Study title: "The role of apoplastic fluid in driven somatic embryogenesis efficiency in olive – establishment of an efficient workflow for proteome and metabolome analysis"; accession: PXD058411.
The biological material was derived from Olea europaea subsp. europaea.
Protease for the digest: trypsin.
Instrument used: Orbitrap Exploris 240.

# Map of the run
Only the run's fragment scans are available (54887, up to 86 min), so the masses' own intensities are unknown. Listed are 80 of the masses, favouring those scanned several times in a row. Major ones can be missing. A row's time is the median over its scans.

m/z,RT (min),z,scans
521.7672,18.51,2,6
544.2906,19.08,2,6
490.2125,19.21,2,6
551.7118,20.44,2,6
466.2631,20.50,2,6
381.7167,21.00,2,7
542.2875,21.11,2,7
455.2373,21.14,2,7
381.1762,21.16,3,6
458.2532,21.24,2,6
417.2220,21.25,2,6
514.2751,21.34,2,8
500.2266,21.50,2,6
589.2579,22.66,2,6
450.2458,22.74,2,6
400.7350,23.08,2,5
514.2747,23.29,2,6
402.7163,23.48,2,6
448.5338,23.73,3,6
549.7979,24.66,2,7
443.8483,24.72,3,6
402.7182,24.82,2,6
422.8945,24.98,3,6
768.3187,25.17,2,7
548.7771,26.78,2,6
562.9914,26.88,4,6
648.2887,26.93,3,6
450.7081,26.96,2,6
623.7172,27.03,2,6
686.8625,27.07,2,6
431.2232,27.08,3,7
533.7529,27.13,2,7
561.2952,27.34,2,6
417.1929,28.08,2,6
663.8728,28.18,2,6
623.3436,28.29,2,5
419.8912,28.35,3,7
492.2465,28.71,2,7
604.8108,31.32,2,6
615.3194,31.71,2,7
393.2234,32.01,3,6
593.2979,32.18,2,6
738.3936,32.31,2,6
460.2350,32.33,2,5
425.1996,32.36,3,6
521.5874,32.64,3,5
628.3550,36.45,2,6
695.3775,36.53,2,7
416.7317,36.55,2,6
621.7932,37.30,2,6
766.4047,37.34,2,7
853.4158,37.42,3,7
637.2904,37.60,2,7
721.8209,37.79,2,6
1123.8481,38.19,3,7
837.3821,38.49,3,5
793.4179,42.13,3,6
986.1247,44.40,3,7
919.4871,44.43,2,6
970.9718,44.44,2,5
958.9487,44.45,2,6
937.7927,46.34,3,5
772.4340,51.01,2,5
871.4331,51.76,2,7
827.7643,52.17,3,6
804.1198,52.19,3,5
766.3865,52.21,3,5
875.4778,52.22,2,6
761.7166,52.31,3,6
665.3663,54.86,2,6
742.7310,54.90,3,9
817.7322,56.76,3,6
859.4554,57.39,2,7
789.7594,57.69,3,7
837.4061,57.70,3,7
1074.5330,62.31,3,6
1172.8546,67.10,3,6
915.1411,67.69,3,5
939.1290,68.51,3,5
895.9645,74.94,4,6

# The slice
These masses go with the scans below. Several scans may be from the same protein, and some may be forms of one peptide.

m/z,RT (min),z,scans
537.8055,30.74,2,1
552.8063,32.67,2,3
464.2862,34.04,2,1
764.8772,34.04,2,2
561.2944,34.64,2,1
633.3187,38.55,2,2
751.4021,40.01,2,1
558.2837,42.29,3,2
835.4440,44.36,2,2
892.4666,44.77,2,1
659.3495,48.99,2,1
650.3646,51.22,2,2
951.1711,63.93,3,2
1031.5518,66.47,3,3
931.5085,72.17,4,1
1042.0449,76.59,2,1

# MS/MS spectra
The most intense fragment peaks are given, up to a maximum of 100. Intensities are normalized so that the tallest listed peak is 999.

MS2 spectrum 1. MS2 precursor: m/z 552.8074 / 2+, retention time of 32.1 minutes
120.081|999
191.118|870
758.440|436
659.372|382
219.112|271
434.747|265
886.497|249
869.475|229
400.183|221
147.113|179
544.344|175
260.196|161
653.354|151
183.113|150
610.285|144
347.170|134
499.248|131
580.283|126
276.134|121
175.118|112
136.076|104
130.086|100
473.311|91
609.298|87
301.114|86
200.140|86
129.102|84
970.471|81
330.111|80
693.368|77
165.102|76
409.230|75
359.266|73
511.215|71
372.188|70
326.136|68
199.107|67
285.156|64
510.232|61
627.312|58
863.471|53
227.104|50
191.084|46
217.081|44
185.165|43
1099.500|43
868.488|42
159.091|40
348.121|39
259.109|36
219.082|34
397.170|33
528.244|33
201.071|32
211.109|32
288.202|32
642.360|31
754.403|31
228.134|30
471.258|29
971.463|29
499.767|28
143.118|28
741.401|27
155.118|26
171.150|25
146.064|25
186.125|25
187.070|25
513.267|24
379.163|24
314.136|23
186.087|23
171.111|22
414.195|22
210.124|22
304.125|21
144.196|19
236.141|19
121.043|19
Call: AFQVDANVIK - 99%
From: Germin 2-1 isoform X1 (OLEA9_A104942, A0A8S0QK06)
Ions assigned: imm F at 120.08, y1-H2O at 129.10, y1-NH3 at 130.09, y1 at 147.11, internal AN at 186.09, internal DA at 187.07, a2 at 191.12, internal QV-CO at 200.14, b2 at 219.11, internal QV at 228.13, y2 at 260.20, internal FQ at 276.13, internal ANV at 285.16, internal DAN at 301.11, b3 at 347.17, y3 at 359.27, internal VDAN at 400.18, internal QVDA at 414.20, y8-H2O 2+ at 434.75, y4 at 473.31, y5 at 544.34, y6 at 659.37, y7 at 758.44, y8-H2O at 868.49, y8-NH3 at 869.48, y8 at 886.50
Another precursor seems to contribute: MSEIPESETPFPHR [z=3] - y1 at 175.12, b2 at 219.08, b3 at 348.12, y3 at 409.23, y5 at 653.35, y6 at 754.40, y8 at 970.47

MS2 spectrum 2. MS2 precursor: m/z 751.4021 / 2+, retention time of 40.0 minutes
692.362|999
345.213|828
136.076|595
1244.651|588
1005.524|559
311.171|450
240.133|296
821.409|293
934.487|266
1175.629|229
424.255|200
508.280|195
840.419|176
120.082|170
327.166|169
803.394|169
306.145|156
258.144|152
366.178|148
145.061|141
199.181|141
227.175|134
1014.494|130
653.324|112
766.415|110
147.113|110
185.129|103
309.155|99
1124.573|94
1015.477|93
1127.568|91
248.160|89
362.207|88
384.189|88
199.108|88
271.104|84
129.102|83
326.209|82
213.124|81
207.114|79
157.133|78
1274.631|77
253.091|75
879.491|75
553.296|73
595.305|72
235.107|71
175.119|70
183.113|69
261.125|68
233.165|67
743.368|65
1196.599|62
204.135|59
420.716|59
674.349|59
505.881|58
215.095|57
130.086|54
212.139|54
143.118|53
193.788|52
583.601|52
Call: IIFLSSPPVNEER at M+1 - 75%
From: SGNH hydrolase-type esterase domain-containing protein (OLEA9_A027421, A0A8S0RJW1), if the peptide is right
Ions assigned: imm F at 120.08, y1 at 175.12, a2 at 199.18, b2 at 227.18, y7 2+ at 420.72, y6 at 743.37, y7 at 840.42, y9 at 1014.49, y10 at 1127.57, y11 at 1274.63

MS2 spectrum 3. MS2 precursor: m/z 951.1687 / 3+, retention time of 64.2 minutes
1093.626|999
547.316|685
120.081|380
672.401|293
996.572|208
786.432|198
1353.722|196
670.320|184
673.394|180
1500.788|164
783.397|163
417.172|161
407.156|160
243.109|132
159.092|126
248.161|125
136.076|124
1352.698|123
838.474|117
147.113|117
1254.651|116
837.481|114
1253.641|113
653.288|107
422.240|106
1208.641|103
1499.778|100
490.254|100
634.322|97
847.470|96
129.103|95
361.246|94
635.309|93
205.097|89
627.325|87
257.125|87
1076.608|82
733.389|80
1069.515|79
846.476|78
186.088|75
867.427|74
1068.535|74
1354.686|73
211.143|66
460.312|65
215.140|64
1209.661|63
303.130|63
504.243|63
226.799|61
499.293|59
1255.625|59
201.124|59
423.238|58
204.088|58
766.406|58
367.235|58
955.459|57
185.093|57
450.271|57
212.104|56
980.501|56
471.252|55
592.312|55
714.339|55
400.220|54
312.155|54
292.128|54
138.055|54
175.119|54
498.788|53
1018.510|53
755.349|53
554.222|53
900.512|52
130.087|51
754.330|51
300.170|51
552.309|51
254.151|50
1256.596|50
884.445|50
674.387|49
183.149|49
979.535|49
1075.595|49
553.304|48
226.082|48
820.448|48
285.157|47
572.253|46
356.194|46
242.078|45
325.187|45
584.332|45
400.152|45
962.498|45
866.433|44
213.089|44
Call: SSQNPGVITIANAVFGSDPPINPDVLTK - 99%
From: Germin 2-1 isoform X1 (OLEA9_A104942, A0A8S0QK06)
Ions assigned: imm F at 120.08, y1-H2O at 129.10, y1-NH3 at 130.09, y1 at 147.11, internal PI-CO at 183.15, internal DP-CO at 185.09, internal AN at 186.09, internal FG at 205.10, internal PI at 211.14, internal NP at 212.10, internal DP at 213.09, internal IT at 215.14, internal QN at 243.11, y2 at 248.16, internal PGV at 254.15, internal ANA at 257.13, internal NAV at 285.16, internal FGS at 292.13, b3 at 303.13, internal PDV at 312.16, internal PIN at 325.19, internal ANAV at 356.19, y3 at 361.25, internal PGVI at 367.24, b4-NH3 at 400.15, internal TIAN at 400.22, internal FGSD at 407.16, b4 at 417.17, internal PPIN at 422.24, y8 2+ at 450.27, y4 at 460.31, y9 2+ at 498.79, y9 2+ M+1 at 499.29, y10 2+ at 547.32, b6-NH3 at 554.22, internal PPINPD at 634.32, b7-NH3 at 653.29, b7 at 670.32, y6 at 672.40, b8 at 783.40, y7 at 786.43, b9-H2O at 866.43, b9-NH3 at 867.43, b9 at 884.45, b10-H2O at 979.54, b10-NH3 at 980.50, y9 at 996.57, y10-NH3 at 1076.61, y10 at 1093.63, y11 at 1208.64, y24-NH3 2+ at 1209.66, b13 at 1253.64, b13 M+1 at 1254.65, b14 at 1352.70, b15 at 1499.78, b15 M+1 at 1500.79

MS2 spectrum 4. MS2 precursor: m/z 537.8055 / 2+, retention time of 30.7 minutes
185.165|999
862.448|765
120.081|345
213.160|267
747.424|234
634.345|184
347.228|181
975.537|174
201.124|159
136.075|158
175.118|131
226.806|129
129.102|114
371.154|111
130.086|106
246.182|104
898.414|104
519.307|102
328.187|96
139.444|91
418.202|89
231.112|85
Call: VLDLDTATVK - 99%
From: Alpha-L-fucosidase 2-like isoform X1 (OLEA9_A067845, A0A8S0TTD0)
Ions assigned: y1-H2O at 129.10, y1-NH3 at 130.09, a2 at 185.17, internal TV at 201.12, b2 at 213.16, y2 at 246.18, b3 at 328.19, y3 at 347.23, y5 at 519.31, y6 at 634.35, y7 at 747.42, y8 at 862.45, y9 at 975.54

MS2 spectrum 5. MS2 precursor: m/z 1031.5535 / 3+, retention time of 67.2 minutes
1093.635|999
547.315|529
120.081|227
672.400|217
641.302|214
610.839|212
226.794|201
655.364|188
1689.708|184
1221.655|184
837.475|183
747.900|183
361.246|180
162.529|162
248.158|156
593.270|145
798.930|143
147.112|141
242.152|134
Relative to scan 3, this peptide measures about 241.15 Da heavier. Shared peaks include scan 3's y1, y2, y3, y6, y10 and y10 2+.
Call: AGLSSQNPGVITIANAVFGSDPPINPDVLTK - 60%
From: Germin 2-1 isoform X1 (OLEA9_A104942, A0A8S0QK06), if the peptide is right
Ions assigned: imm F at 120.08, y1 at 147.11, b3 at 242.15, y2 at 248.16, y3 at 361.25, y10 2+ at 547.32, y6-NH3 at 655.36, y6 at 672.40, y10 at 1093.64, b13-NH3 at 1221.66

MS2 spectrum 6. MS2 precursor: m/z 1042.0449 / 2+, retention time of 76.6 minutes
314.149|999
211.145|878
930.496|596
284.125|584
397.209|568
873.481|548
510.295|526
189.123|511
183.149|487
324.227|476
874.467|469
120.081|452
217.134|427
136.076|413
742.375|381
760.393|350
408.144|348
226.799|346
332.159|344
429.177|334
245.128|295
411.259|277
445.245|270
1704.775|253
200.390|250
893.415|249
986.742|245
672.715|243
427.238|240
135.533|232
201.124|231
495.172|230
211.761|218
Call: ADPLISYLGIYEDPFSILG - 90%
From: alpha-L-fucosidase (OLEA9_A001318, A0A8S0UXL8)
Ions assigned: imm F at 120.08, imm Y at 136.08, y2 at 189.12, b3 at 284.13, internal PFS-H2O at 314.15, internal PLI at 324.23, internal PFS at 332.16, b4 at 397.21, internal YED at 408.14, internal PLIS at 411.26, internal PFSI at 445.25, b5 at 510.30, b7-H2O at 742.38, b7 at 760.39, b8 at 873.48, b9 at 930.50

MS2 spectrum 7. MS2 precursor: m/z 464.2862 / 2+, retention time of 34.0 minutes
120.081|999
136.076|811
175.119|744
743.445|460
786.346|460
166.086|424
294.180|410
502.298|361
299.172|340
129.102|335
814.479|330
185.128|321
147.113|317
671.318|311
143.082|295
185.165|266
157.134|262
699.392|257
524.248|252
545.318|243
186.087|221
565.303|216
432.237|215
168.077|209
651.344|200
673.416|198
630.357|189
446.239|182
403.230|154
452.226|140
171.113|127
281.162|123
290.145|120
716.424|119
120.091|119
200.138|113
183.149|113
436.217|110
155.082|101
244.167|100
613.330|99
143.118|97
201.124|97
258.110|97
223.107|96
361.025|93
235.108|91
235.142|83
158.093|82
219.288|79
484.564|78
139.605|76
Call: LALQVLDR - 99%
From: SGNH hydrolase-type esterase domain-containing protein (OLEA9_A027421, A0A8S0RJW1)
Ions assigned: a2 at 157.13, y1-NH3 at 158.09, y1 at 175.12, b2 at 185.13, y2 at 290.15, y3 at 403.23, y4 at 502.30, y5-NH3 at 613.33, y5 at 630.36, y6 at 743.45, y7 at 814.48

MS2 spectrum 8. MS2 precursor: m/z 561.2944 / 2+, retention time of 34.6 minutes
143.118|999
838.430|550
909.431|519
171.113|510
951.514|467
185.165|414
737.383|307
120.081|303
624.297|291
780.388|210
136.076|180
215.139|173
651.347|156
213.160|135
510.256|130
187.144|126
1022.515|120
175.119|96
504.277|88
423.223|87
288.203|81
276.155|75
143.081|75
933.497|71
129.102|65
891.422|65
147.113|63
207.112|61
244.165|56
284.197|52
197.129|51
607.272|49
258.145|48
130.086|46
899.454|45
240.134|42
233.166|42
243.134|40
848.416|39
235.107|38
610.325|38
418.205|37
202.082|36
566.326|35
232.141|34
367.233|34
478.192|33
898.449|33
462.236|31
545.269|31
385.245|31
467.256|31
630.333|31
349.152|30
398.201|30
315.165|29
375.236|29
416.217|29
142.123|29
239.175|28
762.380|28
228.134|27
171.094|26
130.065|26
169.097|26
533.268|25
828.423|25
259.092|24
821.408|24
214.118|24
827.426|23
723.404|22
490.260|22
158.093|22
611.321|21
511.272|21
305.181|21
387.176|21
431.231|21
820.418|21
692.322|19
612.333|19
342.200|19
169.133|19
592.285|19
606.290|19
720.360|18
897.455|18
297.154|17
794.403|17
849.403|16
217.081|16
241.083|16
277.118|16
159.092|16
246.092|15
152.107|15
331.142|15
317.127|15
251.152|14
Call: VLEEFSEIR - 98%
From: alpha-L-fucosidase (OLEA9_A001318, A0A8S0UXL8)
Ions assigned: imm F at 120.08, y1-NH3 at 158.09, y1 at 175.12, a2 at 185.17, b2 at 213.16, y2 at 288.20, b3 at 342.20, y4 at 504.28, y5 at 651.35, y6-H2O at 762.38, y6 at 780.39, y7-H2O at 891.42, y7 at 909.43, y8 at 1022.52

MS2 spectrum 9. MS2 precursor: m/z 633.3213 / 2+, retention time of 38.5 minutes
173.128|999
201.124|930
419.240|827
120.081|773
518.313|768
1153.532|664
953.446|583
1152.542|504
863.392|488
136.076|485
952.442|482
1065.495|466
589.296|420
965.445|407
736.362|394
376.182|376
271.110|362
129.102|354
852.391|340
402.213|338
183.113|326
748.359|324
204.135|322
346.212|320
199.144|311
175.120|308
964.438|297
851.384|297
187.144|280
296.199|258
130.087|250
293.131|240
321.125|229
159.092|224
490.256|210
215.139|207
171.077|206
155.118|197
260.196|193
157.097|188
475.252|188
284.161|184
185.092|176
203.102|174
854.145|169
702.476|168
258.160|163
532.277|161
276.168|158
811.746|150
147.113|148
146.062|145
Call: ISITDFGGVGDGK - 99%
From: Probable polygalacturonase (OLEA9_A086890, A0A8S0SW09)
Ions assigned: imm F at 120.08, y1-H2O at 129.10, y1-NH3 at 130.09, y1 at 147.11, a2 at 173.13, b2-H2O at 183.11, b2 at 201.12, y2 at 204.14, b3-H2O at 296.20, y4 at 376.18, y5 at 475.25, y6 at 532.28, y7 at 589.30, y8 at 736.36, y9 at 851.38, y10 at 952.44, y12 at 1152.54

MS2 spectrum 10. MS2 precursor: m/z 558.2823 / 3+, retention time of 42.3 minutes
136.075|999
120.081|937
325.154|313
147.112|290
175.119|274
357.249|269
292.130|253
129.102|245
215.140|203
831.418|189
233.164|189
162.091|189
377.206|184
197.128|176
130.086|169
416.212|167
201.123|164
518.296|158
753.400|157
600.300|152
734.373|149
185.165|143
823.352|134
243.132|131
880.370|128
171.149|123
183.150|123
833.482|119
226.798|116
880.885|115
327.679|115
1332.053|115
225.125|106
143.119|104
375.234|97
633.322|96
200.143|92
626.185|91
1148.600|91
Call: EIEIDIEPTDTIER - 90%
From: Ubiquitin-NEDD8 RUB2 (OLEA9_A057329, A0A8S0TRV6)
Ions assigned: y1 at 175.12, a2 at 215.14, b2-H2O at 225.13, b2 at 243.13, y7 2+ at 416.21, y4 at 518.30, y5 at 633.32, y6 at 734.37, y7 at 831.42

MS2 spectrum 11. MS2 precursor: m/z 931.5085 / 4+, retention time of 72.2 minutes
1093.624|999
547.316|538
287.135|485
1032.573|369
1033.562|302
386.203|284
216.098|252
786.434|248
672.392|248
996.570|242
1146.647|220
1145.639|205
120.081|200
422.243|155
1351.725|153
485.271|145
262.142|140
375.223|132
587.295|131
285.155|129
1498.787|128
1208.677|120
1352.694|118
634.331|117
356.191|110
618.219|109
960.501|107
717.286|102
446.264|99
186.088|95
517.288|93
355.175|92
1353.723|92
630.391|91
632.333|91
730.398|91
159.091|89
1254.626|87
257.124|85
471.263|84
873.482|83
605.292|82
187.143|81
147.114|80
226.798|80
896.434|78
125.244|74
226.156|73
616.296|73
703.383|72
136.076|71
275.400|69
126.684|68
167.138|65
Call: TNAVVFAGLSSQNPGVITIANAVFGSNPPINPDVLTK - 90%
From: Germin 2-1 isoform X1 (OLEA9_A104942, A0A8S0QK06)
Ions assigned: imm F at 120.08, y1 at 147.11, internal NA at 186.09, b2 at 216.10, internal ANA at 257.12, internal NAV at 285.16, b3 at 287.14, internal ANAV at 356.19, b4 at 386.20, b5 at 485.27, y10 2+ at 547.32, b6 at 632.33, y6 at 672.39, b7 at 703.38, y7 at 786.43, b9 at 873.48, y9 at 996.57, y10 at 1093.62, y13 at 1351.73, y14 at 1498.79

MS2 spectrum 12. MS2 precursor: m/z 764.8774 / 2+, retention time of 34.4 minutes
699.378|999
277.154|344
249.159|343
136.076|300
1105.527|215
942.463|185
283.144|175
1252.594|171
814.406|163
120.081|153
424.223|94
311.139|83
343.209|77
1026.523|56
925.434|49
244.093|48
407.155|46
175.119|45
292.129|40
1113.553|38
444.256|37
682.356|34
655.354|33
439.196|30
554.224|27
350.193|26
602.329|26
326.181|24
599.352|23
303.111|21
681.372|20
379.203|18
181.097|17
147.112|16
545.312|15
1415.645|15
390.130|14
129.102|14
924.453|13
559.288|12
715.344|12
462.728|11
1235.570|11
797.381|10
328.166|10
Call: LYFYQDPGTTPAR - 99%
From: DUF7705 domain-containing protein (OLEA9_A022129, A0A8S0TJ04)
Ions assigned: imm F at 120.08, imm Y at 136.08, y1 at 175.12, internal QD at 244.09, a2 at 249.16, b2 at 277.15, internal YF-CO at 283.14, internal YQ at 292.13, internal YF at 311.14, y3-NH3 at 326.18, y3 at 343.21, y7 2+ at 350.19, internal YQD at 407.16, b3 at 424.22, internal FYQ at 439.20, y4 at 444.26, y9-H2O 2+ at 462.73, internal FYQD at 554.22, y6 at 602.33, y7-H2O at 681.37, y7-NH3 at 682.36, y7 at 699.38, b5 at 715.34, y8-NH3 at 797.38, y8 at 814.41, y9-H2O at 924.45, y9-NH3 at 925.43, y9 at 942.46, y10 at 1105.53, y11-NH3 at 1235.57, y11 at 1252.59

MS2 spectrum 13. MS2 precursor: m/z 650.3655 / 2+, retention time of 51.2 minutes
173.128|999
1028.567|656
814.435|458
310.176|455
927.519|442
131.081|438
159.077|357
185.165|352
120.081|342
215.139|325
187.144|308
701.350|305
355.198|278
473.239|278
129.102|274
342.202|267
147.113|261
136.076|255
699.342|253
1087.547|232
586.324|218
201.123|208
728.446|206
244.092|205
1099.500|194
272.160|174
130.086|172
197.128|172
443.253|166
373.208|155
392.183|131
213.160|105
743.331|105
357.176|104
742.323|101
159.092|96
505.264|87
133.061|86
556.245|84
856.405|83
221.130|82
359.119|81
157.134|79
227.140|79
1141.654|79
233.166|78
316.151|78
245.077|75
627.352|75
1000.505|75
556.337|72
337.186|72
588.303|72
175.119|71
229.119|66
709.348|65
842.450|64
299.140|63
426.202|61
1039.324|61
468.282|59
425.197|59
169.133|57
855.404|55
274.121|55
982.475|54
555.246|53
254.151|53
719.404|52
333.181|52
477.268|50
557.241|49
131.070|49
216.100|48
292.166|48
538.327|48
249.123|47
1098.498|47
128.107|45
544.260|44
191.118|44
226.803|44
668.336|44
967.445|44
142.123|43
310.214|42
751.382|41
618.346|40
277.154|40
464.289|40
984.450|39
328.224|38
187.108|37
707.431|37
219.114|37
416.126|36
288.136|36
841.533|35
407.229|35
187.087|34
Call: SAITLLDLYYK - 99%
From: alpha-L-fucosidase (OLEA9_A001318, A0A8S0UXL8)
Ions assigned: y1-H2O at 129.10, y1-NH3 at 130.09, a2 at 131.08, imm Y at 136.08, y1 at 147.11, b2 at 159.08, b3-H2O at 254.15, b3 at 272.16, y2-H2O at 292.17, y2 at 310.18, internal ITL-H2O at 310.21, internal ITL at 328.22, internal LLD at 342.20, b4-H2O at 355.20, b4 at 373.21, internal DLY at 392.18, internal TLLD at 443.25, b5-H2O at 468.28, y3 at 473.24, internal LDLY at 505.26, internal DLYY at 555.25, y4 at 586.32, y5 at 701.35, y6 at 814.44, y7 at 927.52, y8 at 1028.57, y9 at 1141.65
Another precursor seems to contribute: TVDQLWMDYK [z=2] - b2 at 201.12, b3 at 316.15, y4 at 556.25, y5 at 742.32, y6 at 855.40, y8 at 1098.50

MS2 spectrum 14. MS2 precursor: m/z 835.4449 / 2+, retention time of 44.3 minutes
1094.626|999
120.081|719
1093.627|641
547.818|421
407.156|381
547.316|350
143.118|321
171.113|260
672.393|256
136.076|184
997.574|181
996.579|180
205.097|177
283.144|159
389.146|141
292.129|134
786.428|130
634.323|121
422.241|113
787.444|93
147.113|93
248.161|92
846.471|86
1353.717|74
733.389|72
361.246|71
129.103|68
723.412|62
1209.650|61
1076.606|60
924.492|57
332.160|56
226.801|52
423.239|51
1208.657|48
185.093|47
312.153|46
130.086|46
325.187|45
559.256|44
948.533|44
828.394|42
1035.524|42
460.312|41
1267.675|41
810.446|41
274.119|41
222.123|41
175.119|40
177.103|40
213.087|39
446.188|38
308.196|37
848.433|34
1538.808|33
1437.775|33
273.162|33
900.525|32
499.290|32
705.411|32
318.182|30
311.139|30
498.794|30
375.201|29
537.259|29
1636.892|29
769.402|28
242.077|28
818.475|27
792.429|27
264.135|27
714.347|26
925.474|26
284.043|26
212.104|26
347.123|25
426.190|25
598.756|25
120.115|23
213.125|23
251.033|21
Against scan 3, this peptide measures about 1181.61 Da lighter. Shared peaks include that scan's y4, y6, y7, y9, y9 2+, y10, y10 2+ and y11.
Call: AVFGSDPPINPDVLTK - 99%
From: Germin 2-1 isoform X1 (OLEA9_A104942, A0A8S0QK06)
Ions assigned: imm F at 120.08, y1-H2O at 129.10, y1-NH3 at 130.09, a2 at 143.12, y1 at 147.11, b2 at 171.11, internal FG-CO at 177.10, internal DP-CO at 185.09, internal FG at 205.10, internal NP at 212.10, internal DP at 213.09, y2 at 248.16, internal FGS-H2O at 274.12, internal FGS at 292.13, internal PPI at 308.20, internal PDV at 312.15, b3 at 318.18, internal PIN at 325.19, y3 at 361.25, b4 at 375.20, internal FGSD at 407.16, internal PPIN at 422.24, y4 at 460.31, y9 2+ at 498.79, y10 2+ at 547.32, y10 2+ M+1 at 547.82, b6-H2O at 559.26, internal PPINPD at 634.32, y6 at 672.39, y7-NH3 at 769.40, y7 at 786.43, y9 at 996.58, y9 M+1 at 997.57, y10-NH3 at 1076.61, y10 at 1093.63, y11 at 1208.66

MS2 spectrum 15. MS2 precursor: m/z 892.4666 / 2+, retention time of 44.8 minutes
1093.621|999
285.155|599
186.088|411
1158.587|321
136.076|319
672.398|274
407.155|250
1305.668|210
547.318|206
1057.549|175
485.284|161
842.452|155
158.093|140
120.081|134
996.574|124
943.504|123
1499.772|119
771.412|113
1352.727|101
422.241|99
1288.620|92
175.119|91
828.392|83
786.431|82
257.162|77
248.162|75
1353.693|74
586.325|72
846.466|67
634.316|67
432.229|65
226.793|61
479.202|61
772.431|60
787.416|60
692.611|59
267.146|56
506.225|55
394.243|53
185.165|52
Against scan 14, this peptide measures about 114.04 Da heavier. The peaks in common include that scan's y2, y6, y7, y9, y10 and y10 2+. Moved by the same mass: that scan's b2 to 285.16 (b3 here), b3 to 432.23 (b4 here).
Call: NAVFGSDPPINPDVLTK - 99%
From: Germin 2-1 isoform X1 (OLEA9_A104942, A0A8S0QK06)
Ions assigned: imm F at 120.08, a2 at 158.09, b2 at 186.09, y2 at 248.16, a3 at 257.16, b3-H2O at 267.15, b3 at 285.16, internal FGSD at 407.16, internal PPIN at 422.24, b4 at 432.23, y10 2+ at 547.32, internal PPINPD at 634.32, y6 at 672.40, y7 at 786.43, y9 at 996.57, y10 at 1093.62, y13 at 1352.73, y14 at 1499.77

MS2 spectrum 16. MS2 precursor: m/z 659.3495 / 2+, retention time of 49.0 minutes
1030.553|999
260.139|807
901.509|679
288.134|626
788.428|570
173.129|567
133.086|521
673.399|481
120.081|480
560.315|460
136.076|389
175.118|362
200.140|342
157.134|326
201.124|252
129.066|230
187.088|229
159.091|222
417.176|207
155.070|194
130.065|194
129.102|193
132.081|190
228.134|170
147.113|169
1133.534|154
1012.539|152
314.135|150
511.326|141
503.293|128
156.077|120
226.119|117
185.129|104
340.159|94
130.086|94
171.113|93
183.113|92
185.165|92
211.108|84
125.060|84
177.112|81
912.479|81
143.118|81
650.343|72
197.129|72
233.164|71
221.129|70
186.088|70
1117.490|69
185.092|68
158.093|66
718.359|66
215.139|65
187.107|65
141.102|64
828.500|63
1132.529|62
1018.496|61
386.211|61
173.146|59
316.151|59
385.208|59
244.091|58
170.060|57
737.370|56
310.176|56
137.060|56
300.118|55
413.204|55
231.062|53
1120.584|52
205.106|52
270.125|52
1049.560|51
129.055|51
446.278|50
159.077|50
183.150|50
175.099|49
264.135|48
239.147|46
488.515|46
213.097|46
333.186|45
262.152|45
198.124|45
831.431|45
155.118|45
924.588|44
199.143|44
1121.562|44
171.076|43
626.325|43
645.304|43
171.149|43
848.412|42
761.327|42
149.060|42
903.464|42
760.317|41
Call: TWELDLGGLASR - 90%
From: DUF7705 domain-containing protein (OLEA9_A022129, A0A8S0TJ04)
Ions assigned: internal LG-CO at 143.12, internal LA-CO at 157.13, y1-NH3 at 158.09, internal AS at 159.08, imm W at 159.09, internal LG at 171.11, y1 at 175.12, internal LA at 185.13, internal LGG at 228.13, a2 at 260.14, y2 at 262.15, b2-H2O at 270.13, b2 at 288.13, y3 at 333.19, b3 at 417.18, y4 at 446.28, y5 at 503.29, y6 at 560.32, precursor-H2O 2+ at 650.34, y7 at 673.40, y8 at 788.43, y9 at 901.51, y10-H2O at 1012.54, y10 at 1030.55

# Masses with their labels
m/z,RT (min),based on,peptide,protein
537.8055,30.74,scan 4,VLDLDTATVK,Alpha-L-fucosidase 2-like isoform X1 (A0A8S0TTD0)
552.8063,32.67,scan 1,AFQVDANVIK,Germin 2-1 isoform X1 (A0A8S0QK06)
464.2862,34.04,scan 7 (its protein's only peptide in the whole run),LALQVLDR,SGNH hydrolase-type esterase domain-containing protein (A0A8S0RJW1) (rests on one peptide)
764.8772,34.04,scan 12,LYFYQDPGTTPAR,DUF7705 domain-containing protein (A0A8S0TJ04)
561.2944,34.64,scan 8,VLEEFSEIR,alpha-L-fucosidase (A0A8S0UXL8)
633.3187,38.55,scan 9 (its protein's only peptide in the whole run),ISITDFGGVGDGK,Probable polygalacturonase (A0A8S0SW09) (rests on one peptide)
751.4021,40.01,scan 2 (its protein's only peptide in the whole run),IIFLSSPPVNEER at M+1 (uncertain),"SGNH hydrolase-type esterase domain-containing protein (A0A8S0RJW1), if the peptide is right (rests on one peptide)"
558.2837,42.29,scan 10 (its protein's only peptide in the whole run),EIEIDIEPTDTIER,Ubiquitin-NEDD8 RUB2 (A0A8S0TRV6) (rests on one peptide)
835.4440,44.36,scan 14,AVFGSDPPINPDVLTK,Germin 2-1 isoform X1 (A0A8S0QK06)
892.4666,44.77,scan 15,NAVFGSDPPINPDVLTK,Germin 2-1 isoform X1 (A0A8S0QK06)
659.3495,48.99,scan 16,TWELDLGGLASR,DUF7705 domain-containing protein (A0A8S0TJ04)
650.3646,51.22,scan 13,SAITLLDLYYK,alpha-L-fucosidase (A0A8S0UXL8)
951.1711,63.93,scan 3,SSQNPGVITIANAVFGSDPPINPDVLTK,Germin 2-1 isoform X1 (A0A8S0QK06)
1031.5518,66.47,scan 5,AGLSSQNPGVITIANAVFGSDPPINPDVLTK (uncertain),"Germin 2-1 isoform X1 (A0A8S0QK06), if the peptide is right"
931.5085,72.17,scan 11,TNAVVFAGLSSQNPGVITIANAVFGSNPPINPDVLTK,Germin 2-1 isoform X1 (A0A8S0QK06)
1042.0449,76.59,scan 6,ADPLISYLGIYEDPFSILG,alpha-L-fucosidase (A0A8S0UXL8)

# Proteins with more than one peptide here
- Scans 1, 3, 11, 14 and 15: 5 peptides of Germin 2-1 isoform X1 (OLEA9_A104942, A0A8S0QK06). These scans cover residues 184-221 and 417-453 of its 474 residues. Scan 5 may belong here too.
- Scans 6, 8 and 13: 3 peptides of alpha-L-fucosidase (OLEA9_A001318, A0A8S0UXL8). These scans cover residues 310-320, 347-355 and 481-499 of its 530 residues.
- Scans 12 and 16: 2 peptides of DUF7705 domain-containing protein (OLEA9_A022129, A0A8S0TJ04). These scans cover residues 426-450 of its 483 residues.